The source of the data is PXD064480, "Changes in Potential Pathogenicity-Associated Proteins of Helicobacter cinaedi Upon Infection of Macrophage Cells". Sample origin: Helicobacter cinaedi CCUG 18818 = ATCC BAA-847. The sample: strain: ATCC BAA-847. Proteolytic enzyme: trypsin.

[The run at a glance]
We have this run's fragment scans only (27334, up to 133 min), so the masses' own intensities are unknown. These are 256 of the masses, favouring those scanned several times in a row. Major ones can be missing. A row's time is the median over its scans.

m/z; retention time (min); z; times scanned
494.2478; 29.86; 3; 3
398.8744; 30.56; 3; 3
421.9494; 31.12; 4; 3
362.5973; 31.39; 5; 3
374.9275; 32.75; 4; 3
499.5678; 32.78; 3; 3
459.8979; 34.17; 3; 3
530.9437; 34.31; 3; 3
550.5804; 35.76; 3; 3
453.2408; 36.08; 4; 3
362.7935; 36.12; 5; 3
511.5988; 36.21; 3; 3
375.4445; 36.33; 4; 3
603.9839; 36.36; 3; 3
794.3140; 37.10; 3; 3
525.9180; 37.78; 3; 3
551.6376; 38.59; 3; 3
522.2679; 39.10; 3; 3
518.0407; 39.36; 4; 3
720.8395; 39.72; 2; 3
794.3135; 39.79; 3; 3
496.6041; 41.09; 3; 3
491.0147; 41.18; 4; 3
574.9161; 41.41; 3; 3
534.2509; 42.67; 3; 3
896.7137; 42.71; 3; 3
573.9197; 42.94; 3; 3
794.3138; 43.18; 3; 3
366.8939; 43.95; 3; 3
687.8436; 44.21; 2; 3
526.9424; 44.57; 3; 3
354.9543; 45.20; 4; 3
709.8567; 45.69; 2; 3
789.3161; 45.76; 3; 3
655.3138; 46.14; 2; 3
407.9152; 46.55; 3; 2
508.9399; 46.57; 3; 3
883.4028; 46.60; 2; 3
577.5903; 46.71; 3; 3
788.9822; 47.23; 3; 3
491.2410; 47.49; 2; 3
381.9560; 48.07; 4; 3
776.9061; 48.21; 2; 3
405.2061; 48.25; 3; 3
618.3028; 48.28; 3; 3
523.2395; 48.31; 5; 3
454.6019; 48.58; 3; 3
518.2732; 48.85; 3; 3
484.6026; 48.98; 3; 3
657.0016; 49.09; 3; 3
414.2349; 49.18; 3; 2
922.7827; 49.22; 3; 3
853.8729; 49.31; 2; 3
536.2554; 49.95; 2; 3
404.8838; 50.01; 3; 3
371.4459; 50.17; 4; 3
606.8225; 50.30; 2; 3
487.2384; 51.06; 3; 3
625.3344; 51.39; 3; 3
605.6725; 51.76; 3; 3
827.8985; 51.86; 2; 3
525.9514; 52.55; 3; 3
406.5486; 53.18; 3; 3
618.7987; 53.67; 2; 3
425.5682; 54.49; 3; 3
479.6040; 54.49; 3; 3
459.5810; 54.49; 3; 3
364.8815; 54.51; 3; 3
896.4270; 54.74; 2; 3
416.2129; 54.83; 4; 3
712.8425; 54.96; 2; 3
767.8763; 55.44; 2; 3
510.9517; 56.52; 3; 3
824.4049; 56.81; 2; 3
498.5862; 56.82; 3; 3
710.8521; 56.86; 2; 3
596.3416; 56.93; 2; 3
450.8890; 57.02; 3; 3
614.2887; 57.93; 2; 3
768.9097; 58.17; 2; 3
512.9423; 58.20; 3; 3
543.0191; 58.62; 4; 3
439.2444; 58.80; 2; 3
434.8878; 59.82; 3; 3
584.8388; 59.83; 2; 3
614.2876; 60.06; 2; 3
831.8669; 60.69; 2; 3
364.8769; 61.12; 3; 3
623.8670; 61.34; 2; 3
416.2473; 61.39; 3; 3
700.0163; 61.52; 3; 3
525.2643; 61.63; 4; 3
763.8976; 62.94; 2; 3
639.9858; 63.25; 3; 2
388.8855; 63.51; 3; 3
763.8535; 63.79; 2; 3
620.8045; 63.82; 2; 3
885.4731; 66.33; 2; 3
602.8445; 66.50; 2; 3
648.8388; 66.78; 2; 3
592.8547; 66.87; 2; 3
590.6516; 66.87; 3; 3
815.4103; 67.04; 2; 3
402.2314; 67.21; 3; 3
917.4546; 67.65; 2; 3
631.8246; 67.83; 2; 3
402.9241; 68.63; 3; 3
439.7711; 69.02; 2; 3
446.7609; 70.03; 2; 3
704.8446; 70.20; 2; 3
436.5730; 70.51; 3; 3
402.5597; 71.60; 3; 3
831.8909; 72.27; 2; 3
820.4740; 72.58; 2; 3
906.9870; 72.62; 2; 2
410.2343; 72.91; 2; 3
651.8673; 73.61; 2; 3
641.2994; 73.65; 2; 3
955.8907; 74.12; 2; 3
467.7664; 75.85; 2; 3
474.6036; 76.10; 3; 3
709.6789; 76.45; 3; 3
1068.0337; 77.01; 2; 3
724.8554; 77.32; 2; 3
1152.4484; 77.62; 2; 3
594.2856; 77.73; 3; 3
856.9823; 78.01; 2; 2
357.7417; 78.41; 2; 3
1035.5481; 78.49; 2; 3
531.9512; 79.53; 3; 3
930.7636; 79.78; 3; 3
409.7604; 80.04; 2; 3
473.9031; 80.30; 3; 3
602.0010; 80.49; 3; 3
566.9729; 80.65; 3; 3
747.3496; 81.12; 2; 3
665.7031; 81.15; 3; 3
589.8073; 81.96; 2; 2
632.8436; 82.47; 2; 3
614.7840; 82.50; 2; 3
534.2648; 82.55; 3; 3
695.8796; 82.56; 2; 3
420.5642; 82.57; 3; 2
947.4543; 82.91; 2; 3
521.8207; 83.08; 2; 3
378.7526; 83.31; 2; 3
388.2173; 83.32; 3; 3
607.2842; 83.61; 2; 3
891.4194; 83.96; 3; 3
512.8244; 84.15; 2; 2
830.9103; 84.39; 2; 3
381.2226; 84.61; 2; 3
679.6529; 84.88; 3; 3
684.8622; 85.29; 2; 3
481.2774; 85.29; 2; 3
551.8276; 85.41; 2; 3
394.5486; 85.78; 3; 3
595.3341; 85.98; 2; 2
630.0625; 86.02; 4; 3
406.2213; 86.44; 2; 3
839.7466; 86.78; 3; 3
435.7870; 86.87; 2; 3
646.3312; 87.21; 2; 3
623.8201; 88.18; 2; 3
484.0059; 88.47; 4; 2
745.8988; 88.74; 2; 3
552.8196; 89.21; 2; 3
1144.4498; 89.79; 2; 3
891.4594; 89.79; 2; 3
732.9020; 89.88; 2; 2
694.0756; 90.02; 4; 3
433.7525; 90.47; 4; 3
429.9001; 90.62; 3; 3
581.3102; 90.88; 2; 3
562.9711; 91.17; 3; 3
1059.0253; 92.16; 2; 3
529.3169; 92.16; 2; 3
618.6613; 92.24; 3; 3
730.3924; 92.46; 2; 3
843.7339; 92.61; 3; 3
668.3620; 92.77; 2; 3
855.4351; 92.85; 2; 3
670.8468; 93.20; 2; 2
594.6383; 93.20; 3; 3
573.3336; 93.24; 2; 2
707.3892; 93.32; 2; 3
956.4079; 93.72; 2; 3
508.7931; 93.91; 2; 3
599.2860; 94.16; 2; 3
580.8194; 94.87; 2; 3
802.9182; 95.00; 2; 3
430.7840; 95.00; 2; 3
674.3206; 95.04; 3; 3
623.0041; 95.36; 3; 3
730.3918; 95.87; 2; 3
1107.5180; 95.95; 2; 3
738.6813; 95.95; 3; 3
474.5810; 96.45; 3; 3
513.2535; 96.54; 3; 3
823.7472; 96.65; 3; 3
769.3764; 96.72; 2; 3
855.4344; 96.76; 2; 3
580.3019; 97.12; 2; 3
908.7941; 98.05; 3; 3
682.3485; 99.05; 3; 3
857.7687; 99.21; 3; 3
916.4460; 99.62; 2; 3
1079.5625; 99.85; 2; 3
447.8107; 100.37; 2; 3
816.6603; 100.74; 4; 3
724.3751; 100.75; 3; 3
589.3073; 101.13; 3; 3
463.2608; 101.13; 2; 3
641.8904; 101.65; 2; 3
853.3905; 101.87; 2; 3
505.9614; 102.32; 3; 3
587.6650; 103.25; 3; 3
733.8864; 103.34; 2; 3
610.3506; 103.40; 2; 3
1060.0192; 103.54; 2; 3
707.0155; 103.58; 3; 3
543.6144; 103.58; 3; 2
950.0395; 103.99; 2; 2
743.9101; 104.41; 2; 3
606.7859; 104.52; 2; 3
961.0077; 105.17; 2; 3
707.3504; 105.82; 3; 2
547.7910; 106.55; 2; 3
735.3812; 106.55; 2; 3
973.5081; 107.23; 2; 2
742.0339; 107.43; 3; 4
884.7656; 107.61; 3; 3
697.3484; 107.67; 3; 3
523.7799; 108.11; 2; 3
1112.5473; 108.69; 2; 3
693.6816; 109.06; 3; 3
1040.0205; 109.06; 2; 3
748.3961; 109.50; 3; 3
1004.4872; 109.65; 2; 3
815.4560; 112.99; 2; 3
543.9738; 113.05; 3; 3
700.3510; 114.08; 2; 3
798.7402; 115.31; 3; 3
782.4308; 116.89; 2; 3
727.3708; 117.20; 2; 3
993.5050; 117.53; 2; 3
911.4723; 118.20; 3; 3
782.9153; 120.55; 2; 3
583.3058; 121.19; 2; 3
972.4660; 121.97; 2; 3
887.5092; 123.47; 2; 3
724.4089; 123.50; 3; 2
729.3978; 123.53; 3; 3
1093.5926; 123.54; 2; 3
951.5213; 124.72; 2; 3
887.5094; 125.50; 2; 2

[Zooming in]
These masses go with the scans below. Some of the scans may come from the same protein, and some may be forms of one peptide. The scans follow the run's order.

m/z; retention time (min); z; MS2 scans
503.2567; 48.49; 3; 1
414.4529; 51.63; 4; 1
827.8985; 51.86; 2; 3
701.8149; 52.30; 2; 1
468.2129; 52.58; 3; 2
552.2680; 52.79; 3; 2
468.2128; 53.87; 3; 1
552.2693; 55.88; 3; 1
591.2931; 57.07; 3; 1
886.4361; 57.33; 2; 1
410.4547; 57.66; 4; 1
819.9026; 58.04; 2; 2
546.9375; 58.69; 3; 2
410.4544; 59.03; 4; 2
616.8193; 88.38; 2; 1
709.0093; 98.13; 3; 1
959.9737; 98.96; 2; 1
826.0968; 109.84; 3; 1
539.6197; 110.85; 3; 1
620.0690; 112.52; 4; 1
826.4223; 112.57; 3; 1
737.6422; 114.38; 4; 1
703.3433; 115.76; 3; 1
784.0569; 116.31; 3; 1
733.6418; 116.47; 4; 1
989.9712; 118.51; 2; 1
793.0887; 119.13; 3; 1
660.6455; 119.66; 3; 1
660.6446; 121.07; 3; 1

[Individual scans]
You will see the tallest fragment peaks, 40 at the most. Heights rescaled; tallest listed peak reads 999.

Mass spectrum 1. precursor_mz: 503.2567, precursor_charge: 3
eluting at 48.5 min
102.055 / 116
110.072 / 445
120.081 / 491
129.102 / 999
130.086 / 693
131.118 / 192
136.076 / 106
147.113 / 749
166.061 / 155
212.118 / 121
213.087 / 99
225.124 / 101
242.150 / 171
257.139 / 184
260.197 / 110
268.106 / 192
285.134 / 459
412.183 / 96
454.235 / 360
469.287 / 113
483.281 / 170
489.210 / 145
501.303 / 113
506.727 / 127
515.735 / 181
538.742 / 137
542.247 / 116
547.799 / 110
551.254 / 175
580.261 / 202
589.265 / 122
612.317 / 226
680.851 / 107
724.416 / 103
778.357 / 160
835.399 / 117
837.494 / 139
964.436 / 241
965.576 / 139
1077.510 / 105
Annotated peaks: {"y(1)-18": 129.102, "y(1)": 147.113, "y(1)-17": 130.086, "Imm-F": 120.081, "b(2)": 285.134, "Imm-H": 110.072, "y(11)^3+": 454.235, "y(10)^2+": 612.317, "b(9)-18^2+": 580.261, "a(2)": 257.139, "b(7)^2+": 489.210, "b(8)^2+": 538.742, "b(9)^2+": 589.265, "Imm-E": 102.055, "y(9)^2+": 547.799, "y(2)": 260.197, "y(11)^2+": 680.851, "Imm-Y": 136.076}
Proposed peptide: FHEYRDEVTALK
Probability: 99%

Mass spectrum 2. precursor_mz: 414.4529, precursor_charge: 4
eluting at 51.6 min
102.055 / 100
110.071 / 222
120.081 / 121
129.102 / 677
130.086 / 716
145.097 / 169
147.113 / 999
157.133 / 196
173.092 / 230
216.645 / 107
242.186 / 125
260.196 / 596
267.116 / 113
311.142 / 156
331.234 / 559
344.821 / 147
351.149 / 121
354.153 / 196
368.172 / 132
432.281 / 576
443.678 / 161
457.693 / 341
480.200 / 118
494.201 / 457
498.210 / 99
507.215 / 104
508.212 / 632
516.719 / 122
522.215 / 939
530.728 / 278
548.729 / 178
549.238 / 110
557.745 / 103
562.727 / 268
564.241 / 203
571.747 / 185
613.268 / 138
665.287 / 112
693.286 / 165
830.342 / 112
Relative to scan 1, the neutral mass is about 147.03 Da heavier. Shared peaks include that scan's y(1) and y(2). Moved by the same mass, divided by the ion's charge: scan 1's b(7)^2+ to 562.727 (b(8)^2+ here).
Annotated peaks: {"y(1)": 147.113, "y(1)-17": 130.086, "y(1)-18": 129.102, "y(2)": 260.196, "y(4)": 432.281, "y(3)": 331.234, "b(8)^2+": 562.727, "Imm-H": 110.071, "EYRD internal": 564.241, "b(3)-64": 368.172, "y(2)-18": 242.186, "Imm-F": 120.081, "a(2)": 267.116, "y(4)^2+": 216.645, "Imm-E": 102.055, "b(7)^2+": 498.210}
Proposed peptide: M(ox)FHEYRDEVTALK
Probability: 99%

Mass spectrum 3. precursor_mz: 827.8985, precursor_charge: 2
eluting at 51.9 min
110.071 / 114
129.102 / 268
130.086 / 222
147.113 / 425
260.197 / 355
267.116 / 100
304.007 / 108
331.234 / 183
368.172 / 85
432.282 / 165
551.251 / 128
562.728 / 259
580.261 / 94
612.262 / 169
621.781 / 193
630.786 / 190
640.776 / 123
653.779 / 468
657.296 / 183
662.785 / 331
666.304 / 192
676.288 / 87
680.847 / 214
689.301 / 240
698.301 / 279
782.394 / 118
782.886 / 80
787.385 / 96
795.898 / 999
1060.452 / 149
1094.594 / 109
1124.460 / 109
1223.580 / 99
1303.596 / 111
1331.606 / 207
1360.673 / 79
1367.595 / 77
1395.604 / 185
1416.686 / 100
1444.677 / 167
Same neutral mass as scan 2, at another charge and at about the same time. The peaks in common include scan 2's b(8)^2+, y(1), y(2), y(3) and y(4).
Annotated peaks: {"p-64^2+": 795.898, "b(10)-18^2+": 653.779, "y(1)": 147.113, "y(2)": 260.197, "b(10)^2+": 662.785, "b(11)^2+": 698.301, "y(1)-18": 129.102, "b(8)^2+": 562.728, "b(11)-18^2+": 689.301, "y(1)-17": 130.086, "y(11)^2+": 680.847, "b(11)-64": 1331.606, "b(11)": 1395.604, "y(3)": 331.234, "b(9)^2+": 612.262, "b(12)-64": 1444.677, "y(4)": 432.282, "b(8)-64": 1060.452, "Imm-H": 110.071, "y(9)": 1094.594, "a(2)": 267.116, "b(3)-64": 368.172}
Proposed peptide: M(ox)FHEYRDEVTALK
Probability: 99%

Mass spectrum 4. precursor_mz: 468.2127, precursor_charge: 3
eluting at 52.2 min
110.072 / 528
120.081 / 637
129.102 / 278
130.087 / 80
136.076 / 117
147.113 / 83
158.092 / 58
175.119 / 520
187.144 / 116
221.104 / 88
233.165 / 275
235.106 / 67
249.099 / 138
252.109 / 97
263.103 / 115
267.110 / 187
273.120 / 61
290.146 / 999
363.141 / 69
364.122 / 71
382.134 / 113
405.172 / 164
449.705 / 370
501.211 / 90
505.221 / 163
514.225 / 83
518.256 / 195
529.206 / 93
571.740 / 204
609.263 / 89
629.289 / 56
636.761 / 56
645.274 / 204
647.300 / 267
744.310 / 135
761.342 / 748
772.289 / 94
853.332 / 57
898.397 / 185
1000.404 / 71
Annotated peaks: {"y(2)": 290.146, "y(6)": 761.342, "Imm-F": 120.081, "Imm-H": 110.072, "y(1)": 175.119, "y(7)^2+": 449.705, "a(2)": 233.165, "y(5)": 647.300, "y(10)^2+": 645.274, "y(9)^2+": 571.740, "y(4)": 518.256, "EH internal": 267.110, "y(7)": 898.397, "y(3)": 405.172, "EH-18 internal": 249.099, "y(6)-17": 744.310, "FD internal": 263.103, "DEH internal": 382.134, "HN internal": 252.109, "FDEH internal": 529.206, "y(8)^2+": 514.225, "DEH-18 internal": 364.122, "FD-28 internal": 235.106, "y(2)-17": 273.120, "y(1)-17": 158.092, "y(5)-18": 629.289, "y(10)-17^2+": 636.761}
Proposed peptide: IFDEHNELDDR
Probability: 99%

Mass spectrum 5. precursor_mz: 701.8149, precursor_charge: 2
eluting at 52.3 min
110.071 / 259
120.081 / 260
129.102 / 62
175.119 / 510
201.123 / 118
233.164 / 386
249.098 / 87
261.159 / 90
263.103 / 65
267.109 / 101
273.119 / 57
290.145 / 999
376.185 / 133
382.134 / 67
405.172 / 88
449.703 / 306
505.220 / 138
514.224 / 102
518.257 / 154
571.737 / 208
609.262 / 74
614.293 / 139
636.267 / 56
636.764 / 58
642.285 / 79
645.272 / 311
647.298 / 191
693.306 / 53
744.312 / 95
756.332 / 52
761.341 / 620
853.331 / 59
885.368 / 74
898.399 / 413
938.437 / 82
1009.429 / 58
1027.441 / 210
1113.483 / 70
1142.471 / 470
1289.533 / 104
The same neutral mass as scan 4, in a different charge state and at about the same time. The peaks in common include scan 4's y(4), y(5), y(6), y(7), y(7)^2+, y(8)^2+, y(9)^2+ and y(10)^2+.
Annotated peaks: {"y(2)": 290.145, "y(6)": 761.341, "y(1)": 175.119, "y(9)": 1142.471, "y(7)": 898.399, "a(2)": 233.164, "y(10)^2+": 645.272, "y(7)^2+": 449.703, "Imm-F": 120.081, "Imm-H": 110.071, "y(8)": 1027.441, "y(9)^2+": 571.737, "y(5)": 647.298, "y(4)": 518.257, "a(5)": 614.293, "b(3)": 376.185, "y(10)": 1289.533, "y(8)^2+": 514.224, "EH internal": 267.109, "y(6)-17": 744.312, "b(2)": 261.159, "y(3)": 405.172, "EH-18 internal": 249.098, "b(5)": 642.285, "b(7)": 885.368, "b(9)": 1113.483, "DEH internal": 382.134, "FD internal": 263.103, "y(10)-17^2+": 636.764, "y(8)-18": 1009.429, "y(2)-17": 273.119, "y(10)-18^2+": 636.267, "p-17^2+": 693.306, "b(6)": 756.332}
Proposed peptide: IFDEHNELDDR
Probability: 99%

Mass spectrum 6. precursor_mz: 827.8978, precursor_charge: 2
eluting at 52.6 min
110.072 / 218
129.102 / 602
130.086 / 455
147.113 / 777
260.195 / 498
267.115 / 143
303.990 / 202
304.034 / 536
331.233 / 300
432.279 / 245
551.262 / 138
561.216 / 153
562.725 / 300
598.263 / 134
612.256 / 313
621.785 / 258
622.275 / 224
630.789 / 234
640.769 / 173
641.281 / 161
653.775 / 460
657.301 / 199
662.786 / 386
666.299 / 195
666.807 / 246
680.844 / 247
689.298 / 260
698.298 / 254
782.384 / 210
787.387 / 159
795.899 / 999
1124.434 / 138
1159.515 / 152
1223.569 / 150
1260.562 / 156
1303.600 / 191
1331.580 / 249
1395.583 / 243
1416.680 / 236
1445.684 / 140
The same precursor as scan 3. Shared peaks include scan 3's b(10)^2+, b(11), b(11)^2+, y(1), y(2), y(3), y(4) and y(11)^2+.
Annotated peaks: {"p-64^2+": 795.899, "y(1)": 147.113, "y(1)-18": 129.102, "y(2)": 260.195, "b(10)-18^2+": 653.775, "y(1)-17": 130.086, "b(10)^2+": 662.786, "b(9)^2+": 612.256, "y(3)": 331.233, "b(8)^2+": 562.725, "b(11)-18^2+": 689.298, "b(11)^2+": 698.298, "y(11)^2+": 680.844, "y(4)": 432.279, "b(11)": 1395.583, "Imm-H": 110.072, "b(10)-64": 1260.562, "b(4)": 561.216, "b(9)-64": 1159.515, "a(2)": 267.115, "b(8)": 1124.434}
Proposed peptide: M(ox)FHEYRDEVTALK
Probability: 98%

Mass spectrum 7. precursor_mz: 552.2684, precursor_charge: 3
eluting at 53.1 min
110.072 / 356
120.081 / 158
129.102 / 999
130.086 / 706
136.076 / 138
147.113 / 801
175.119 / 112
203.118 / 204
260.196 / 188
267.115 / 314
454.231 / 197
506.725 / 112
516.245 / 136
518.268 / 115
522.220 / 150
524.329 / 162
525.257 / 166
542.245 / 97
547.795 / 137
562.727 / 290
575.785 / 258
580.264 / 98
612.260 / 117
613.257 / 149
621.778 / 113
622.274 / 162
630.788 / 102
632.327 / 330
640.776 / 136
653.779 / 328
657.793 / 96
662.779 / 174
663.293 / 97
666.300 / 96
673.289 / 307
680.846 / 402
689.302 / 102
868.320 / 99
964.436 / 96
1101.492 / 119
The same neutral mass as scan 2, in a different charge state. Shared peaks include that scan's b(8)^2+, y(1) and y(2).
Annotated peaks: {"y(1)-18": 129.102, "y(1)": 147.113, "y(1)-17": 130.086, "y(11)^2+": 680.846, "Imm-H": 110.072, "b(10)-18^2+": 653.779, "a(2)": 267.115, "b(8)^2+": 562.727, "y(11)^3+": 454.231, "y(2)": 260.196, "b(10)^2+": 662.779, "Imm-F": 120.081, "Imm-Y": 136.076, "y(9)^2+": 547.795, "b(9)^2+": 612.260, "b(11)-18^2+": 689.302}
Proposed peptide: M(ox)FHEYRDEVTALK
Probability: 99%

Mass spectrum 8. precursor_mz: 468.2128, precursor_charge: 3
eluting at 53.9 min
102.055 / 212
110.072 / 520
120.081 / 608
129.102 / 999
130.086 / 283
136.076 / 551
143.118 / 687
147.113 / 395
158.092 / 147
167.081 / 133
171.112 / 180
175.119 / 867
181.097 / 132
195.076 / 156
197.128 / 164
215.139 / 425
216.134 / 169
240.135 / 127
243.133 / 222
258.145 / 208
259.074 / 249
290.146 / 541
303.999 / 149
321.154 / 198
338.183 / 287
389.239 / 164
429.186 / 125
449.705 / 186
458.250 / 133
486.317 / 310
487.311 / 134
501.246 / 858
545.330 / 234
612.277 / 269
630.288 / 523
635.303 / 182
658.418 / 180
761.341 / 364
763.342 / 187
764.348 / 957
Same precursor as scan 4, but 2 min later. The peaks in common include scan 4's y(1), y(2), y(6) and y(7)^2+.
Annotated peaks: {"y(1)": 175.119, "Imm-F": 120.081, "y(2)": 290.146, "Imm-H": 110.072, "y(6)": 761.341, "Imm-E": 102.055, "y(7)^2+": 449.705, "y(1)-17": 158.092}
Proposed peptide: IFDEHNELDDR
Probability: 90%

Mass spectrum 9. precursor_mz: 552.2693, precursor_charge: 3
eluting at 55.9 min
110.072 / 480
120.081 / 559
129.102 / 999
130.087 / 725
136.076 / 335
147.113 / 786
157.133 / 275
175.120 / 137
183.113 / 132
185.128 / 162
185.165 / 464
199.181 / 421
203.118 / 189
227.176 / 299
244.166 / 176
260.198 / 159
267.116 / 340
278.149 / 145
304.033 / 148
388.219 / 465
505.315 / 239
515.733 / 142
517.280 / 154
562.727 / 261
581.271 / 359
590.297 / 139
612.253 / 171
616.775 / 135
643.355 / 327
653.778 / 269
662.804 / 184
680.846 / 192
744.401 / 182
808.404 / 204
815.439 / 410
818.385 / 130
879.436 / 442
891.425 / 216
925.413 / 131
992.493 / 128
The same precursor as scan 7, but 3 min later. Recurring here: scan 7's b(8)^2+, y(1), y(2) and y(11)^2+.
Annotated peaks: {"y(1)-18": 129.102, "y(1)": 147.113, "y(1)-17": 130.087, "Imm-F": 120.081, "Imm-H": 110.072, "y(7)^2+": 388.219, "a(2)": 267.116, "Imm-Y": 136.076, "AL-28 internal": 157.133, "b(10)-18^2+": 653.778, "b(8)^2+": 562.727, "y(11)^2+": 680.846, "AL internal": 185.128, "y(2)": 260.198}
Proposed peptide: M(ox)FHEYRDEVTALK
Probability: 99%

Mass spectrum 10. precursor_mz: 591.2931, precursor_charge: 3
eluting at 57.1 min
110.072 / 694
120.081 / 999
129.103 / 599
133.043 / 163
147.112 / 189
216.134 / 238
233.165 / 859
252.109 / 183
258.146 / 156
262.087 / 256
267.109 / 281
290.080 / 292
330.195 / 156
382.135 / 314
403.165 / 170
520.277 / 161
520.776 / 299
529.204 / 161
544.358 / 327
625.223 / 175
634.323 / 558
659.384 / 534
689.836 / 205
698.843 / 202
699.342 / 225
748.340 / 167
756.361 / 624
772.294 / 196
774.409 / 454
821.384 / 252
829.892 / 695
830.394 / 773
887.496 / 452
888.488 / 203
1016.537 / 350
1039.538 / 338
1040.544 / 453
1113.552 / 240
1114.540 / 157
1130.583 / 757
Compared with scan 8, the neutral mass is about 369.24 Da heavier. Shifted by that mass, divided by the ion's charge: scan 8's y(1) to 544.358 (y(4) here), y(2) to 659.384 (y(5) here), y(6) to 1130.583 (y(9) here), y(7)^2+ to 634.323 (y(10)^2+ here).
Annotated peaks: {"Imm-F": 120.081, "a(2)": 233.165, "y(13)^2+ M+1": 830.394, "y(9)": 1130.583, "y(13)^2+": 829.892, "Imm-H": 110.072, "y(12)^2+": 756.361, "y(1)-18": 129.103, "y(10)^2+": 634.323, "y(5)": 659.384, "y(6)": 774.409, "y(7)": 887.496, "y(8)": 1016.537, "y(4)": 544.358, "DEH internal": 382.135, "EH internal": 267.109, "y(13)-17^2+": 821.384, "y(9)-17": 1113.552, "y(11)^2+ M+1": 699.342, "y(11)-18^2+": 689.836, "y(11)^2+": 698.843, "y(1)": 147.112, "HN internal": 252.109, "FDEH internal": 529.204, "y(5)^2+": 330.195, "y(2)-17": 258.146}
Proposed peptide: IFDEHNELDDRIQK
Probability: 99%

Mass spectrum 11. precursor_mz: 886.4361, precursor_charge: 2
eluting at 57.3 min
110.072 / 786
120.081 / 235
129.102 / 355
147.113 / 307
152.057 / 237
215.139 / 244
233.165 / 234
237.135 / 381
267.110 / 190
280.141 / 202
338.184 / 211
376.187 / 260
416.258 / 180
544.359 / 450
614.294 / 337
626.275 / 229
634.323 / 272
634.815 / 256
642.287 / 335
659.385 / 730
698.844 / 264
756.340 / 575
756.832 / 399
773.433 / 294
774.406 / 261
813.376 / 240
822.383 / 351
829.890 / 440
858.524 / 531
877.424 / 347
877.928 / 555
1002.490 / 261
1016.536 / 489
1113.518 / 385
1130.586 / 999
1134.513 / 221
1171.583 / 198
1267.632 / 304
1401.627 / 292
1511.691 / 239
The same neutral mass as scan 10, in a different charge state and at about the same time. Shared peaks include that scan's y(4), y(5), y(6), y(8), y(9), y(10)^2+, y(11)^2+ and y(13)^2+.
Annotated peaks: {"y(9)": 1130.586, "Imm-H": 110.072, "y(5)": 659.385, "b(6)": 756.340, "p-17^2+": 877.928, "y(8)": 1016.536, "y(4)": 544.359, "y(13)^2+": 829.890, "y(1)-18": 129.102, "p-18^2+": 877.424, "a(5)": 614.294, "b(5)": 642.287, "y(1)": 147.113, "y(10)": 1267.632, "y(10)^2+": 634.323, "y(11)^2+": 698.844, "y(6)": 774.406, "b(3)": 376.187, "b(13)^2+": 813.376, "y(12)": 1511.691, "Imm-F": 120.081, "a(2)": 233.165, "EH internal": 267.110}
Proposed peptide: IFDEHNELDDRIQK
Probability: 99%

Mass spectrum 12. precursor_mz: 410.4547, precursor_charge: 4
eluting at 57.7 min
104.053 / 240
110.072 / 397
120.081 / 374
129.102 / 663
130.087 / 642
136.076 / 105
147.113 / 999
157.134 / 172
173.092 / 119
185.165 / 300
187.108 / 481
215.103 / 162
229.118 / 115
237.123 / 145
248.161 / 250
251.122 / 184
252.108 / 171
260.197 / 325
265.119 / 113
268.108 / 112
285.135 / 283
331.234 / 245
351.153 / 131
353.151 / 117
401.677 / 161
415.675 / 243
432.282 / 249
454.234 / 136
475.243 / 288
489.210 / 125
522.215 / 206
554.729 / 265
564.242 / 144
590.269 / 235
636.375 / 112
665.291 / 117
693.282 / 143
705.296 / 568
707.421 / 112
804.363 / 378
Relative to scan 6, this peptide measures about 15.99 Da lighter. The peaks in common include that scan's y(1), y(2), y(3) and y(4). Shifted by that mass, divided by the ion's charge: that scan's b(8)^2+ to 554.729.
Annotated peaks: {"y(1)": 147.113, "y(1)-18": 129.102, "y(1)-17": 130.087, "Imm-H": 110.072, "Imm-F": 120.081, "y(2)": 260.197, "FH internal": 285.135, "b(8)^2+": 554.729, "y(4)": 432.282, "y(3)": 331.234, "Imm-M": 104.053, "a(2)": 251.122, "EYRD internal": 564.242, "y(11)^3+": 454.234, "TA internal": 173.092, "EV internal": 229.118, "Imm-Y": 136.076}
Proposed peptide: MFHEYRDEVTALK
Probability: 99%

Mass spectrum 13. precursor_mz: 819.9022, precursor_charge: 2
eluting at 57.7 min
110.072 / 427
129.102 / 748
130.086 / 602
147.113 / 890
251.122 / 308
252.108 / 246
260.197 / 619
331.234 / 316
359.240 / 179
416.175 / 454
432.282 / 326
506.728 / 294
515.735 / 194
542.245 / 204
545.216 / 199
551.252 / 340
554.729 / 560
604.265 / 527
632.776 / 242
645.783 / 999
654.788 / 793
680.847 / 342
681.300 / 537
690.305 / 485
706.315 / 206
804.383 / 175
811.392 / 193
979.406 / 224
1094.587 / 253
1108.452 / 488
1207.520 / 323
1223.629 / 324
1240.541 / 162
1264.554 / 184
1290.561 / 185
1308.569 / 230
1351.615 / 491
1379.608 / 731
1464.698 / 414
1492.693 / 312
Same neutral mass as scan 12, at another charge and at about the same time. Shared peaks include that scan's b(8)^2+, y(1), y(2), y(3) and y(4).
Annotated peaks: {"b(10)-18^2+": 645.783, "y(1)": 147.113, "b(10)^2+": 654.788, "y(1)-18": 129.102, "b(11)": 1379.608, "y(2)": 260.197, "y(1)-17": 130.086, "b(8)^2+": 554.729, "b(11)-18^2+": 681.300, "b(9)^2+": 604.265, "a(11)": 1351.615, "b(8)": 1108.452, "b(11)^2+": 690.305, "b(3)": 416.175, "Imm-H": 110.072, "a(12)": 1464.698, "y(11)^2+": 680.847, "y(4)": 432.282, "y(10)": 1223.629, "b(9)": 1207.520, "y(3)": 331.234, "b(12)": 1492.693, "a(2)": 251.122, "y(9)": 1094.587, "b(10)": 1308.569, "b(7)": 979.406, "b(4)": 545.216, "p-17^2+": 811.392, "b(10)-18": 1290.561}
Proposed peptide: MFHEYRDEVTALK
Probability: 99%

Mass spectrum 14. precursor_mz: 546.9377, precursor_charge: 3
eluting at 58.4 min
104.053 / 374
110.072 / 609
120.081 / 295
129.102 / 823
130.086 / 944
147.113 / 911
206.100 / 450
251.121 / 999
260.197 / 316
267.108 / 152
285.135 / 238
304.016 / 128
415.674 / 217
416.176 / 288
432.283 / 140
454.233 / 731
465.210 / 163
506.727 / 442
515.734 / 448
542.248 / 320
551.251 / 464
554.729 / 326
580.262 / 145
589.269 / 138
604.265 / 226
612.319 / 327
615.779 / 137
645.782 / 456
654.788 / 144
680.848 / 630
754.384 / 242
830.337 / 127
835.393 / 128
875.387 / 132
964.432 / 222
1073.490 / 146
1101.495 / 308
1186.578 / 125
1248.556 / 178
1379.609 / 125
The same neutral mass as scan 13, in a different charge state. Shared peaks include scan 13's b(8)^2+, b(9)^2+, b(10)^2+, b(11), y(1), y(2), y(4) and y(11)^2+.
Annotated peaks: {"a(2)": 251.121, "y(1)-17": 130.086, "y(1)": 147.113, "y(1)-18": 129.102, "y(11)^3+": 454.233, "y(11)^2+": 680.848, "Imm-H": 110.072, "b(10)-18^2+": 645.782, "Imm-M": 104.053, "y(10)^2+": 612.319, "b(8)^2+": 554.729, "y(2)": 260.197, "Imm-F": 120.081, "b(3)": 416.176, "y(12)^2+": 754.384, "FH internal": 285.135, "b(9)^2+": 604.265, "HE internal": 267.108, "b(10)^2+": 654.788, "y(4)": 432.283, "b(11)": 1379.609}
Proposed peptide: MFHEYRDEVTALK
Probability: 99%

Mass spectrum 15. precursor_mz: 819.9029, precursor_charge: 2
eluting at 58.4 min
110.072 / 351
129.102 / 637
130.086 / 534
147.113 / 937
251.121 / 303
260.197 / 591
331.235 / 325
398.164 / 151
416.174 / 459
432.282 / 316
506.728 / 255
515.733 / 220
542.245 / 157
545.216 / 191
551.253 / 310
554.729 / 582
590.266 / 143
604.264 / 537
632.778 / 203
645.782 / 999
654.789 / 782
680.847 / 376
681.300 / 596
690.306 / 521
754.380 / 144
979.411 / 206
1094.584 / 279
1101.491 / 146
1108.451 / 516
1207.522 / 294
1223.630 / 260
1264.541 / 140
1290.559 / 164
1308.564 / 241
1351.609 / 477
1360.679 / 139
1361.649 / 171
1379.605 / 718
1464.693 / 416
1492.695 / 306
The same neutral mass as scan 14, in a different charge state and at about the same time. The peaks in common include that scan's b(9)^2+, b(10)^2+, b(11), y(1), y(2), y(4), y(11)^2+ and y(12)^2+.
Annotated peaks: {"b(10)-18^2+": 645.782, "y(1)": 147.113, "b(10)^2+": 654.789, "b(11)": 1379.605, "y(1)-18": 129.102, "b(11)-18^2+": 681.300, "y(2)": 260.197, "b(8)^2+": 554.729, "b(9)^2+": 604.264, "y(1)-17": 130.086, "b(11)^2+": 690.306, "b(8)": 1108.451, "a(11)": 1351.609, "b(3)": 416.174, "a(12)": 1464.693, "y(11)^2+": 680.847, "Imm-H": 110.072, "y(3)": 331.235, "y(4)": 432.282, "b(12)": 1492.695, "a(2)": 251.121, "b(9)": 1207.522, "y(9)": 1094.584, "y(10)": 1223.630, "b(10)": 1308.564, "b(7)": 979.411, "b(4)": 545.216, "b(10)-18": 1290.559, "b(3)-18": 398.164, "y(12)^2+": 754.380, "y(11)": 1360.679}
Proposed peptide: MFHEYRDEVTALK
Probability: 99%

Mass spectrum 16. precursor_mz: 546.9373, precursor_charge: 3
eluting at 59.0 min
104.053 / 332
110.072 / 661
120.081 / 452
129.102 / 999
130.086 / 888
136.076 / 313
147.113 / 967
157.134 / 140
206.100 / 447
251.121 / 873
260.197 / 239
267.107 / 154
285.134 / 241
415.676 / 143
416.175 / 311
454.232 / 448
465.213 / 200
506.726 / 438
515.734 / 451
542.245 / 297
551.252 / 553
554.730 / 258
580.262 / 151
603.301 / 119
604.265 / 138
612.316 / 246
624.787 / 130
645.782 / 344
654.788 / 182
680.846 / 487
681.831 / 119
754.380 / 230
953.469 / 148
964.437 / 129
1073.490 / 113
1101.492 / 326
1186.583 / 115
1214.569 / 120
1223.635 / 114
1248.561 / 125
Same neutral mass as scan 13, at another charge. The peaks in common include scan 13's b(3), b(8)^2+, b(9)^2+, b(10)^2+, y(1), y(2), y(10) and y(11)^2+.
Annotated peaks: {"y(1)-18": 129.102, "y(1)": 147.113, "y(1)-17": 130.086, "a(2)": 251.121, "Imm-H": 110.072, "y(11)^2+": 680.846, "Imm-F": 120.081, "y(11)^3+": 454.232, "b(10)-18^2+": 645.782, "Imm-M": 104.053, "Imm-Y": 136.076, "b(3)": 416.175, "b(8)^2+": 554.730, "y(10)^2+": 612.316, "FH internal": 285.134, "y(2)": 260.197, "y(12)^2+": 754.380, "b(10)^2+": 654.788, "HE internal": 267.107, "b(9)^2+": 604.265, "y(10)": 1223.635}
Proposed peptide: MFHEYRDEVTALK
Probability: 99%

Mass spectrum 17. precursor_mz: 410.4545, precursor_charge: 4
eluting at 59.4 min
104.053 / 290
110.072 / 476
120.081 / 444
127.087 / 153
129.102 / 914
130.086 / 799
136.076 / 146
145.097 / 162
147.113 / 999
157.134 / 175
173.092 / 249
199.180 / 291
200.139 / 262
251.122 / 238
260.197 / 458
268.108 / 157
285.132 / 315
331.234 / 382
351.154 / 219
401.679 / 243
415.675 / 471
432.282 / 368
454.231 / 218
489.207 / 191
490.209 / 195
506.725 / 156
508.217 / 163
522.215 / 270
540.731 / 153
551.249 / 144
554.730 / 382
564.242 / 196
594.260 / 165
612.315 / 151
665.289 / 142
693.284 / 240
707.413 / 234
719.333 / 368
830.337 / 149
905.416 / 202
Same precursor as scan 12, but 2 min later. Shared peaks include that scan's b(8)^2+, y(1), y(2), y(3), y(4) and y(11)^3+.
Annotated peaks: {"y(1)": 147.113, "y(1)-18": 129.102, "y(1)-17": 130.086, "Imm-H": 110.072, "y(2)": 260.197, "Imm-F": 120.081, "y(3)": 331.234, "b(8)^2+": 554.730, "y(4)": 432.282, "FH internal": 285.132, "Imm-M": 104.053, "TA internal": 173.092, "a(2)": 251.122, "y(11)^3+": 454.231, "EYRD internal": 564.242, "b(7)^2+": 490.209, "TA-28 internal": 145.097, "y(10)^2+": 612.315, "Imm-Y": 136.076}
Proposed peptide: MFHEYRDEVTALK
Probability: 99%

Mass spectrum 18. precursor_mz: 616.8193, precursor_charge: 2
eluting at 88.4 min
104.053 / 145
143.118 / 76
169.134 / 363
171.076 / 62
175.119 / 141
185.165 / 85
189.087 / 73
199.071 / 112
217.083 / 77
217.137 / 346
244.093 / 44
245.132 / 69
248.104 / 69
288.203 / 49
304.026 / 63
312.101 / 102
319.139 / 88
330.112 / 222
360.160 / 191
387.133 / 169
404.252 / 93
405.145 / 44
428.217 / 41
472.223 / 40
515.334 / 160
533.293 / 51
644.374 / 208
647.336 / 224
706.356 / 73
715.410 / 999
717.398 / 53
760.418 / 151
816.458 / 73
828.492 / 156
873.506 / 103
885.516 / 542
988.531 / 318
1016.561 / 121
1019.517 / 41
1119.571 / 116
Annotated peaks: {"y(6)": 715.410, "y(8)": 885.516, "b(3)-18": 330.112, "y(5)": 644.374, "b(4)-18": 387.133, "y(4)": 515.334, "y(7)": 828.492, "Imm-M": 104.053, "y(1)": 175.119, "y(9)": 1016.561, "b(2)-18": 199.071, "b(2)": 217.083, "a(2)": 189.087, "y(2)": 288.203, "b(4)": 405.145, "EN internal": 244.093, "IAEN internal": 428.217}
Proposed peptide: ESMGIAENLIR
Probability: 99%

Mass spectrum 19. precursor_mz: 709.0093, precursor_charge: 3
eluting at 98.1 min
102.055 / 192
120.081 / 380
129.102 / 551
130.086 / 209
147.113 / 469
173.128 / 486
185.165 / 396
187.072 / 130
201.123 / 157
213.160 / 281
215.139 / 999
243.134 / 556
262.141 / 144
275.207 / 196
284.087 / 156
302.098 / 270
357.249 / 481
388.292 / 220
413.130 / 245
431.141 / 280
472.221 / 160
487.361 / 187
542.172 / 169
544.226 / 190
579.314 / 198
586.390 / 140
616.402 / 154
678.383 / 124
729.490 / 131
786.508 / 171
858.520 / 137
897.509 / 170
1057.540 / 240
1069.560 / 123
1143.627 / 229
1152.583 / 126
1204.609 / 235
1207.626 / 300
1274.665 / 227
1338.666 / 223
Annotated peaks: {"a(2)": 215.139, "b(2)": 243.134, "y(1)-18": 129.102, "y(1)": 147.113, "y(10)": 1207.626, "EN(deam)GE internal": 431.141, "EN(deam)G internal": 302.098, "y(10)-64": 1143.627, "y(11)-64": 1274.665, "y(11)": 1338.666, "y(3)": 388.292, "y(1)-17": 130.086, "y(2)": 275.207, "Imm-E": 102.055, "b(5)": 544.226, "y(4)": 487.361, "EN(deam)G-18 internal": 284.087, "y(5)": 616.402, "y(6)": 729.490}
Proposed peptide: IEN(deam)GEELMSDM(ox)ELEVLKK isolated at M+1
Probability: 90%

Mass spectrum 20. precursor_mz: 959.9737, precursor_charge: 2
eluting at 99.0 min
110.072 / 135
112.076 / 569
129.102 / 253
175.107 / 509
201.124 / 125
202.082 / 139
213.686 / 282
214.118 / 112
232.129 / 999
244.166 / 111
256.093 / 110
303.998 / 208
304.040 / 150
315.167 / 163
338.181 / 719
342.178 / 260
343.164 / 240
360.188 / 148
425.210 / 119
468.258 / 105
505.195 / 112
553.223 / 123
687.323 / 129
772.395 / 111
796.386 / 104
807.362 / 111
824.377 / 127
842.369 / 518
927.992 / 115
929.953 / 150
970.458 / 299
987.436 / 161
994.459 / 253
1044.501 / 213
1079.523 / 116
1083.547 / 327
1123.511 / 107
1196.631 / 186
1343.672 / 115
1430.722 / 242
Annotated peaks: {"y(2)": 338.181, "y(6)": 842.369, "y(8)": 1083.547, "y(7)": 970.458, "y(11)": 1430.722, "y(9)": 1196.631, "b(6)-64": 425.210, "PEYD internal": 505.195, "b(9)-64": 772.395}
Proposed peptide: GGGGM(ox)LSFILKPEYDYR
Probability: 90%

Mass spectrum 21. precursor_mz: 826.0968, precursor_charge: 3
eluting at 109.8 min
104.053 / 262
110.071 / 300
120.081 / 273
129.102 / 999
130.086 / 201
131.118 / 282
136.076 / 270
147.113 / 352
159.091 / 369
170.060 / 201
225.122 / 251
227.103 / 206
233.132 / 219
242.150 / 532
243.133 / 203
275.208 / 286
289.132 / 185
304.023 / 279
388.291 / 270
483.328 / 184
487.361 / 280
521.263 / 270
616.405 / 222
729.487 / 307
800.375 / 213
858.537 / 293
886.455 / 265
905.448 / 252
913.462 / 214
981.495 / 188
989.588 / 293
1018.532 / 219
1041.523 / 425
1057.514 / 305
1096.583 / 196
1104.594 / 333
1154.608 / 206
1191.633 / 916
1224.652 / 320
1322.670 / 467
Annotated peaks: {"y(1)-18": 129.102, "y(10)": 1191.633, "b(2)": 242.150, "y(11)": 1322.670, "b(9)": 1041.523, "y(1)": 147.113, "y(9)": 1104.594, "y(6)": 729.487, "y(7)": 858.537, "y(2)": 275.208, "y(4)": 487.361, "y(3)": 388.291, "b(9)^2+": 521.263, "Imm-M": 104.053, "b(2)-17": 225.122, "y(5)": 616.405, "b(10)": 1154.608, "IE internal": 243.133, "y(1)-17": 130.086, "b(4)": 483.328}
Proposed peptide: IQKIENGEELMSDMELEVLKK
Probability: 99%

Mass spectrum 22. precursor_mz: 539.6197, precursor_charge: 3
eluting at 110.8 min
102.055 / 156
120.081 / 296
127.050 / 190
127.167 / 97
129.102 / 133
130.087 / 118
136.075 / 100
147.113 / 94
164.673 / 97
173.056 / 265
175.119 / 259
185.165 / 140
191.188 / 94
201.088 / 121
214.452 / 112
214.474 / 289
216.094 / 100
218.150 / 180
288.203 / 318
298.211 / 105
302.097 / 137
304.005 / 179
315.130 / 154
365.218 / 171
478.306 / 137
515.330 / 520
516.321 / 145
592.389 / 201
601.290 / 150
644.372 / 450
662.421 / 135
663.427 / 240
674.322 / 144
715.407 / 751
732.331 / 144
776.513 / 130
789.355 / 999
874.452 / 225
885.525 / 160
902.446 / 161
Compared with scan 18, this peptide measures about 384.21 Da heavier. Shared peaks include scan 18's y(1), y(2), y(4), y(5), y(6) and y(8). Shifted by that mass: that scan's b(2) to 601.290 (b(5) here), b(4) to 789.355 (b(7) here).
Annotated peaks: {"b(7)": 789.355, "y(6)": 715.407, "y(4)": 515.330, "y(5)": 644.372, "y(2)": 288.203, "y(1)": 175.119, "b(8)": 902.446, "y(8)": 885.525, "Imm-E": 102.055, "AEN internal": 315.130, "b(5)": 601.290, "b(6)": 732.331, "AE internal": 201.088}
Proposed peptide: DLRESMGIAENLIR
Probability: 99%

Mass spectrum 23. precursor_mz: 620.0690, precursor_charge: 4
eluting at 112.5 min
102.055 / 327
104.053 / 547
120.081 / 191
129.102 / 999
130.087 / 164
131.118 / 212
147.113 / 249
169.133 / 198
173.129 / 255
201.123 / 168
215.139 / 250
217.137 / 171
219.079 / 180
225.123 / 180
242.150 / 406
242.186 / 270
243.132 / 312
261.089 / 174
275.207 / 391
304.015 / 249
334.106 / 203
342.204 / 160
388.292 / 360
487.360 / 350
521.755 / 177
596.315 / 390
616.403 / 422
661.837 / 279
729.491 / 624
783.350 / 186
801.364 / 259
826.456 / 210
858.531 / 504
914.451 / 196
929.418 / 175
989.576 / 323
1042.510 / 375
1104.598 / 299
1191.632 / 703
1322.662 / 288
Compared with scan 21, the neutral mass is about 0.98 Da heavier. Recurring here: that scan's y(3), y(4), y(5), y(6), y(7), y(9), y(10) and y(11). Shifted by that mass, divided by the ion's charge: that scan's b(9) to 1042.510, b(9)^2+ to 521.755.
Annotated peaks: {"y(1)-18": 129.102, "y(10)": 1191.632, "y(6)": 729.491, "Imm-M": 104.053, "y(7)": 858.531, "y(5)": 616.403, "b(2)": 242.150, "y(2)": 275.207, "y(10)^2+": 596.315, "b(9)": 1042.510, "y(3)": 388.292, "y(4)": 487.360, "Imm-E": 102.055, "y(8)": 989.576, "IE internal": 243.132, "y(9)": 1104.598, "y(11)": 1322.662, "y(11)^2+": 661.837, "KI internal": 242.186, "b(14)-18^2+": 801.364, "IE-28 internal": 215.139, "y(1)": 147.113, "MSD internal": 334.106, "b(2)-17": 225.123, "MS internal": 219.079, "b(9)^2+": 521.755, "ME internal": 261.089, "y(1)-17": 130.087, "LEV internal": 342.204}
Proposed peptide: IQKIEN(deam)GEELMSDMELEVLKK
Probability: 90%

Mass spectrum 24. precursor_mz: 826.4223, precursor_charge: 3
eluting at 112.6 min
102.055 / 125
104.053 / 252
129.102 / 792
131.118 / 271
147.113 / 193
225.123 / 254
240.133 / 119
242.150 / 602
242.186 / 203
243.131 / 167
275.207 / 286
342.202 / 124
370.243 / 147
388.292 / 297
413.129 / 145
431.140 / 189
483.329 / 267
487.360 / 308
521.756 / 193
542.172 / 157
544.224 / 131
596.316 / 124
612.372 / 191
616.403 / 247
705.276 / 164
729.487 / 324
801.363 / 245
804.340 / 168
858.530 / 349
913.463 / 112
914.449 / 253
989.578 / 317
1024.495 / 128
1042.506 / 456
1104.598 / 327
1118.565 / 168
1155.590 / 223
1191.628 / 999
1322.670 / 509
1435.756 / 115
The same neutral mass as scan 23, in a different charge state and at about the same time. Recurring here: that scan's y(5), y(6), y(7), y(8), y(9), y(10), y(10)^2+ and y(11).
Annotated peaks: {"y(10)": 1191.628, "y(1)-18": 129.102, "b(2)": 242.150, "y(11)": 1322.670, "b(9)": 1042.506, "y(7)": 858.530, "y(9)": 1104.598, "y(6)": 729.487, "y(8)": 989.578, "y(4)": 487.360, "y(3)": 388.292, "y(2)": 275.207, "b(4)": 483.329, "b(2)-17": 225.123, "Imm-M": 104.053, "y(5)": 616.403, "b(14)-18^2+": 801.363, "b(10)": 1155.590, "KI internal": 242.186, "b(9)^2+": 521.756, "y(1)": 147.113, "b(5)": 612.372, "EN(deam)GE internal": 431.140, "y(19)^2+": 1118.565, "b(3)": 370.243, "b(9)-18": 1024.495, "Imm-E": 102.055, "LEV internal": 342.202, "y(10)^2+": 596.316, "y(12)": 1435.756, "b(8)": 913.463}
Proposed peptide: IQKIEN(deam)GEELMSDMELEVLKK
Probability: 90%

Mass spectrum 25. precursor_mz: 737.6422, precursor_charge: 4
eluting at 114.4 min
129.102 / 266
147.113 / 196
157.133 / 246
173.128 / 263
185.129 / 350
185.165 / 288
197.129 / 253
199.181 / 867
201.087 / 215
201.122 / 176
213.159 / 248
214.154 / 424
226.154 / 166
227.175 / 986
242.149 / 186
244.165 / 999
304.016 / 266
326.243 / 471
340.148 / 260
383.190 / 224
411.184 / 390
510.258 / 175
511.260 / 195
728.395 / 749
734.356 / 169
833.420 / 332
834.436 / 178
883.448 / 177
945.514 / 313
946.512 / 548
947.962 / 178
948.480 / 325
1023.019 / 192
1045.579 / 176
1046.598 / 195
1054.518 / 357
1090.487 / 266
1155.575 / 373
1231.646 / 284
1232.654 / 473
Annotated peaks: {"y(2)": 244.165, "b(2)": 227.175, "a(2)": 199.181, "b(3)": 326.243, "y(11)": 1155.575, "y(20)^2+": 1054.518, "y(1)-18": 129.102, "y(1)": 147.113, "y(17)^2+": 947.962, "y(2)-18": 226.154}
Proposed peptide: IIVLAESLGGVESLLC(cam)HPASM(ox)THASIPK isolated at M+1
Probability: 90%

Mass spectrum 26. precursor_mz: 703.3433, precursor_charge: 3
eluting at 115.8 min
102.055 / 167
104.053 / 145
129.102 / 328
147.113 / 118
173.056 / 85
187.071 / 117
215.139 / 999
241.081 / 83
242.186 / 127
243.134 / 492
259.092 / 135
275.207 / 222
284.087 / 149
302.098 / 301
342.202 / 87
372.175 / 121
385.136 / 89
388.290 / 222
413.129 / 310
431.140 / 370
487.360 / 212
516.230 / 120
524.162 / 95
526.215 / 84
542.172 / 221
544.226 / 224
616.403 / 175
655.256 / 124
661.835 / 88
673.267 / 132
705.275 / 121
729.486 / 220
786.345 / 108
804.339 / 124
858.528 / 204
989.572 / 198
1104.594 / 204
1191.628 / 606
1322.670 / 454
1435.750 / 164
Relative to scan 24, this peptide measures about 369.24 Da lighter. Shared peaks include scan 24's y(5), y(6), y(7), y(8), y(9), y(10), y(11) and y(12). Moved by the same mass: scan 24's b(5) to 243.134 (b(2) here), b(8) to 544.226 (b(5) here), b(9) to 673.267 (b(6) here), b(10) to 786.345 (b(7) here).
Annotated peaks: {"a(2)": 215.139, "y(10)": 1191.628, "b(2)": 243.134, "y(11)": 1322.670, "EN(deam)GE internal": 431.140, "y(1)-18": 129.102, "EN(deam)G internal": 302.098, "b(5)": 544.226, "y(3)": 388.290, "y(2)": 275.207, "y(6)": 729.486, "y(4)": 487.360, "y(9)": 1104.594, "y(7)": 858.528, "y(8)": 989.572, "y(5)": 616.403, "Imm-E": 102.055, "y(12)": 1435.750, "EN(deam)G-18 internal": 284.087, "Imm-M": 104.053, "EE internal": 259.092, "b(6)": 673.267, "LK internal": 242.186, "b(6)-18": 655.256, "EEL internal": 372.175, "a(5)": 516.230, "y(1)": 147.113, "GE internal": 187.071, "b(7)": 786.345, "y(11)^2+": 661.835, "LEV internal": 342.202, "N(deam)G internal": 173.056, "b(5)-18": 526.215, "EE-18 internal": 241.081}
Proposed peptide: IEN(deam)GEELMSDMELEVLKK
Probability: 95%

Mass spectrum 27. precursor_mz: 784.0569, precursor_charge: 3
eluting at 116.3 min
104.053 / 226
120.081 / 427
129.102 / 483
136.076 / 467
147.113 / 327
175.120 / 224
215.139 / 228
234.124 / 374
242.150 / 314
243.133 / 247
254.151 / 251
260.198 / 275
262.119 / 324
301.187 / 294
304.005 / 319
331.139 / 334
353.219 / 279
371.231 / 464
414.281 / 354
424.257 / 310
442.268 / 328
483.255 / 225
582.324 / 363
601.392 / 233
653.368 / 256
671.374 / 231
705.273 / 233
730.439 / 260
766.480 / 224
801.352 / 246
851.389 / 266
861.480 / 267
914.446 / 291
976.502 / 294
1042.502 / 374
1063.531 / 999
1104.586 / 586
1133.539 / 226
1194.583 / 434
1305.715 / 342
Annotated peaks: {"y(9)": 1063.531, "y(1)-18": 129.102, "KIE internal": 371.231, "y(10)": 1194.583, "b(9)": 1042.502, "y(1)": 147.113, "b(2)": 242.150, "y(8)": 976.502, "b(3)-17": 353.219, "y(2)": 260.198, "y(7)": 861.480, "y(6)": 730.439, "b(14)-18^2+": 801.352, "y(5)": 601.392, "Imm-M": 104.053}
Proposed peptide: IQKIEN(deam)GEELMSDMELEVLK isolated at M+1
Probability: 70%
Also possible: IQ(deam)KIENGEELMSDMELEVLK isolated at M+1, 20%

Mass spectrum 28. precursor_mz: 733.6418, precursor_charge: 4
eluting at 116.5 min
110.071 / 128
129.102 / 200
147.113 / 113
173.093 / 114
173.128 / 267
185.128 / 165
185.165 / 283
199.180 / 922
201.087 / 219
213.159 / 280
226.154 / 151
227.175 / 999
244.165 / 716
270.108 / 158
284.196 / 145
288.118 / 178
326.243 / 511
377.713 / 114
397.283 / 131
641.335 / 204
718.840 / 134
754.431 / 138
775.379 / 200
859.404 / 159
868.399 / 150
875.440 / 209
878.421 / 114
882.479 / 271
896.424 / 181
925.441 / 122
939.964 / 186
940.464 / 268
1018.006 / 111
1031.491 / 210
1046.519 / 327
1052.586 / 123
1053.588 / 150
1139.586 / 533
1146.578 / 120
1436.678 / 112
Annotated peaks: {"b(2)": 227.175, "a(2)": 199.180, "y(2)": 244.165, "y(11)": 1139.586, "b(3)": 326.243, "y(20)^2+": 1046.519, "IV-28 internal": 185.165, "IV internal": 213.159, "y(17)^2+ M+1": 940.464, "AE internal": 201.087, "y(16)^2+": 875.440, "y(14)^2+": 775.379, "y(1)-18": 129.102, "y(17)^2+": 939.964, "AES internal": 288.118, "LA internal": 185.128, "AES-18 internal": 270.108, "y(2)-18": 226.154, "VLA internal": 284.196, "y(13)^2+": 718.840, "IVLA internal": 397.283, "Imm-H": 110.071, "y(22)^2+": 1146.578, "AE-28 internal": 173.093, "y(1)": 147.113, "y(13)": 1436.678, "y(19)^2+": 1018.006}
Proposed peptide: IIVLAESLGGVESLLC(cam)HPASMTHASIPK isolated at M+1
Probability: 90%

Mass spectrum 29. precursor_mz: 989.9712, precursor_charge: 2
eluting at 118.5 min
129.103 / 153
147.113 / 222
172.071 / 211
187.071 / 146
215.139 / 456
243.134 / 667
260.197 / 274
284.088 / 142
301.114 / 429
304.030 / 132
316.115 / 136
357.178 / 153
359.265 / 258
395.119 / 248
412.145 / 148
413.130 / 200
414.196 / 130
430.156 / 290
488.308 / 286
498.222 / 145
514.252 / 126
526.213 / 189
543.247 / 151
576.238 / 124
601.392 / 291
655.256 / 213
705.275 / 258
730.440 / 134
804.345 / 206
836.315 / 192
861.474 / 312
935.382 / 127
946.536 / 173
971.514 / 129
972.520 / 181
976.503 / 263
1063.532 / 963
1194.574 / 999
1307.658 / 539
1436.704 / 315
Annotated peaks: {"y(10)": 1194.574, "y(9)": 1063.532, "b(2)": 243.134, "y(11)": 1307.658, "a(2)": 215.139, "ENG internal": 301.114, "y(12)": 1436.704, "y(7)": 861.474, "y(5)": 601.392, "ENGE internal": 430.156, "y(4)": 488.308, "y(2)": 260.197, "y(8)": 976.503, "y(3)": 359.265, "y(1)": 147.113, "b(6)-17": 655.256, "NG internal": 172.071, "b(5)-17": 526.213, "y(1)-18": 129.103, "b(3)": 357.178, "b(5)": 543.247, "GE internal": 187.071, "GEE internal": 316.115, "y(6)": 730.440, "b(4)": 414.196}
Proposed peptide: IENGEELMSDMELEVLK
Probability: 99%

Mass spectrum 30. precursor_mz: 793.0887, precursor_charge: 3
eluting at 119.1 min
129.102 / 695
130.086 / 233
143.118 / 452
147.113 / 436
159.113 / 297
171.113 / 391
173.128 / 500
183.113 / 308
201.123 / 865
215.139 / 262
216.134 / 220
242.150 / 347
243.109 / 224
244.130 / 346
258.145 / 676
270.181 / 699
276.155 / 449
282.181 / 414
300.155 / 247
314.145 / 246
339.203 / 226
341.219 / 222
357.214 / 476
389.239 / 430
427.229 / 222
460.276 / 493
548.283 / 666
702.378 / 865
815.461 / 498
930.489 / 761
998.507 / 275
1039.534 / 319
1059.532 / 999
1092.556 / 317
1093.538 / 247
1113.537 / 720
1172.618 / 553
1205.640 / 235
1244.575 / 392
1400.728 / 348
Annotated peaks: {"y(9)": 1059.532, "b(2)": 201.123, "y(6)": 702.378, "y(8)": 930.489, "VGI internal": 270.181, "y(1)-18": 129.102, "y(2)-18": 258.145, "y(10)": 1172.618, "a(2)": 173.128, "y(7)": 815.461, "y(4)": 460.276, "b(4)": 357.214, "GI-28 internal": 143.118, "y(2)": 276.155, "y(1)": 147.113, "y(3)": 389.239, "b(3)-18": 282.181, "GI internal": 171.113, "y(12)": 1400.728, "KD internal": 244.130, "y(18)^2+": 1039.534, "b(10)": 1092.556, "b(2)-18": 183.113, "GIE internal": 300.155, "NQA internal": 314.145, "b(11)": 1205.640, "y(1)-17": 130.086, "b(4)-18": 339.203, "NQ internal": 243.109, "INQA internal": 427.229, "SK internal": 216.134}
Proposed peptide: LSVGIEYSKDLLEDINQAIEK
Probability: 99%

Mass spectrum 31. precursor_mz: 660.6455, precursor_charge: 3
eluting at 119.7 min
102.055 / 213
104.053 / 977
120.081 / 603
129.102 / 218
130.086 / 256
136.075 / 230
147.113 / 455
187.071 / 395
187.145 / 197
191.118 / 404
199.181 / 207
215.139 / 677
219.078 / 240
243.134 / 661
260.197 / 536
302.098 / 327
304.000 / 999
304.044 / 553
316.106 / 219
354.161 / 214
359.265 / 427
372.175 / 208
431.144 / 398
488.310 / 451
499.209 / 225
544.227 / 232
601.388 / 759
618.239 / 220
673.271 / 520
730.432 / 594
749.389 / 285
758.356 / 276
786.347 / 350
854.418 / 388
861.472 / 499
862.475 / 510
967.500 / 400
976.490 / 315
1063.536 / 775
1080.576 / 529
Against scan 29, the neutral mass is about 0.99 Da heavier. Shared peaks include that scan's y(2), y(3), y(4), y(5), y(6), y(7), y(8) and y(9). Moved by the same mass: that scan's b(5) to 544.227.
Annotated peaks: {"Imm-M": 104.053, "y(9)": 1063.536, "y(5)": 601.388, "a(2)": 215.139, "b(2)": 243.134, "y(6)": 730.432, "y(2)": 260.197, "b(6)": 673.271, "y(7) M+1": 862.475, "y(7)": 861.472, "y(1)": 147.113, "y(4)": 488.310, "y(3)": 359.265, "GE internal": 187.071, "b(7)": 786.347, "EN(deam)G internal": 302.098, "y(8)": 976.490, "a(7)": 758.356, "y(1)-17": 130.086, "MS internal": 219.078, "b(5)": 544.227, "y(1)-18": 129.102, "Imm-E": 102.055, "EEL internal": 372.175}
Proposed peptide: IEN(deam)GEELMSDMELEVLK
Probability: 95%

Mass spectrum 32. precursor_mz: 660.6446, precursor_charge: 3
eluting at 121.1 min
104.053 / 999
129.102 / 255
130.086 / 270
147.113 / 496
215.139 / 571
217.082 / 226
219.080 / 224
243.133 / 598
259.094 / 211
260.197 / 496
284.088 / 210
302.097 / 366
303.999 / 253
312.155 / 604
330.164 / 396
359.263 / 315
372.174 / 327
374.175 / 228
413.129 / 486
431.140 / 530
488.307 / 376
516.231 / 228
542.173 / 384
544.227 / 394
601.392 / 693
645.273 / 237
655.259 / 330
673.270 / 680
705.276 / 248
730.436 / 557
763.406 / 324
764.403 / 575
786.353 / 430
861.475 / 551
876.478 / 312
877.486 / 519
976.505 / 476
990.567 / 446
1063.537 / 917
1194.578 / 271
The same precursor as scan 31. The peaks in common include scan 31's y(2), y(3), y(4), y(5), y(6), y(7), y(8) and y(9).
Annotated peaks: {"Imm-M": 104.053, "y(9)": 1063.537, "y(5)": 601.392, "b(6)": 673.270, "b(2)": 243.133, "a(2)": 215.139, "y(6)": 730.436, "y(7)": 861.475, "EN(deam)GE internal": 431.140, "y(1)": 147.113, "y(2)": 260.197, "y(8)": 976.505, "b(7)": 786.353, "a(3)": 330.164, "b(5)": 544.227, "y(4)": 488.307, "EN(deam)G internal": 302.097, "b(6)-18": 655.259, "EEL internal": 372.174, "y(3)": 359.263, "y(10)": 1194.578, "y(1)-17": 130.086, "y(1)-18": 129.102, "a(6)": 645.273, "ELM internal": 374.175, "a(5)": 516.231, "MS internal": 219.080, "EE internal": 259.094, "EN(deam)G-18 internal": 284.088}
Proposed peptide: IEN(deam)GEELMSDMELEVLK
Probability: 95%

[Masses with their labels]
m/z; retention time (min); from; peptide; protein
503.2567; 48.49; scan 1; FHEYRDEVTALK; DUF465 domain-containing protein (A0AAI8QHS5)
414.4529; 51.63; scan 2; M(ox)FHEYRDEVTALK; DUF465 domain-containing protein (A0AAI8QHS5)
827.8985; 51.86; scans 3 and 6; M(ox)FHEYRDEVTALK; DUF465 domain-containing protein (A0AAI8QHS5)
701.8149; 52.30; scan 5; IFDEHNELDDR; DUF465 domain-containing protein (A0AAI8QHS5)
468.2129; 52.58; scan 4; IFDEHNELDDR; DUF465 domain-containing protein (A0AAI8QHS5)
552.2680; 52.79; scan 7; M(ox)FHEYRDEVTALK; DUF465 domain-containing protein (A0AAI8QHS5)
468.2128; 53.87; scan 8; IFDEHNELDDR; DUF465 domain-containing protein (A0AAI8QHS5)
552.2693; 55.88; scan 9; M(ox)FHEYRDEVTALK; DUF465 domain-containing protein (A0AAI8QHS5)
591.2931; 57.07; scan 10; IFDEHNELDDRIQK; DUF465 domain-containing protein (A0AAI8QHS5)
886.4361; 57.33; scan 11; IFDEHNELDDRIQK; DUF465 domain-containing protein (A0AAI8QHS5)
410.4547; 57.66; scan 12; MFHEYRDEVTALK; DUF465 domain-containing protein (A0AAI8QHS5)
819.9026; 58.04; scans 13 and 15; MFHEYRDEVTALK; DUF465 domain-containing protein (A0AAI8QHS5)
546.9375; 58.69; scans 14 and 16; MFHEYRDEVTALK; DUF465 domain-containing protein (A0AAI8QHS5)
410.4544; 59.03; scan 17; MFHEYRDEVTALK; DUF465 domain-containing protein (A0AAI8QHS5)
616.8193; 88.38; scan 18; ESMGIAENLIR; metC
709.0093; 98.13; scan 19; IEN(deam)GEELMSDM(ox)ELEVLKK isolated at M+1; DUF465 domain-containing protein (A0AAI8QHS5)
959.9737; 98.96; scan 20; GGGGM(ox)LSFILKPEYDYR; metC
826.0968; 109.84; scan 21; IQKIENGEELMSDMELEVLKK; DUF465 domain-containing protein (A0AAI8QHS5)
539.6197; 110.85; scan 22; DLRESMGIAENLIR; metC
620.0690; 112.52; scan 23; IQKIEN(deam)GEELMSDMELEVLKK; DUF465 domain-containing protein (A0AAI8QHS5)
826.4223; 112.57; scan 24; IQKIEN(deam)GEELMSDMELEVLKK; DUF465 domain-containing protein (A0AAI8QHS5)
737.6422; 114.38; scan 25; IIVLAESLGGVESLLC(cam)HPASM(ox)THASIPK isolated at M+1; metC
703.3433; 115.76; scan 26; IEN(deam)GEELMSDMELEVLKK; DUF465 domain-containing protein (A0AAI8QHS5)
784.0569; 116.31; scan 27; IQKIEN(deam)GEELMSDMELEVLK isolated at M+1 (uncertain); DUF465 domain-containing protein (A0AAI8QHS5)
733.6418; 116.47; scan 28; IIVLAESLGGVESLLC(cam)HPASMTHASIPK isolated at M+1; metC
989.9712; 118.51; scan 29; IENGEELMSDMELEVLK; DUF465 domain-containing protein (A0AAI8QHS5)
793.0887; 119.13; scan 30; LSVGIEYSKDLLEDINQAIEK; metC
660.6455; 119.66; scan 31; IEN(deam)GEELMSDMELEVLK; DUF465 domain-containing protein (A0AAI8QHS5)
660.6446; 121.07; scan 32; IEN(deam)GEELMSDMELEVLK; DUF465 domain-containing protein (A0AAI8QHS5)

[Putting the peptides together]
- Scans 1, 2, 3, 4, 5, 6, 7, 8, 9, 10, 11, 12, 13, 14, 15, 16, 17, 19, 21, 23, 24, 26, 27, 29, 31 and 32: 8 peptides of DUF465 domain-containing protein (HCBAA847_2110, A0AAI8QHS5). These scans cover residues 1-13 and 22-53 of its 73 residues.
- Scans 18, 20, 22, 25, 28 and 30: 5 peptides of Cystathionine beta-lyase (metC, A0AAI8MLY3). These scans cover residues 294-310 and 318-380 of its 383 residues.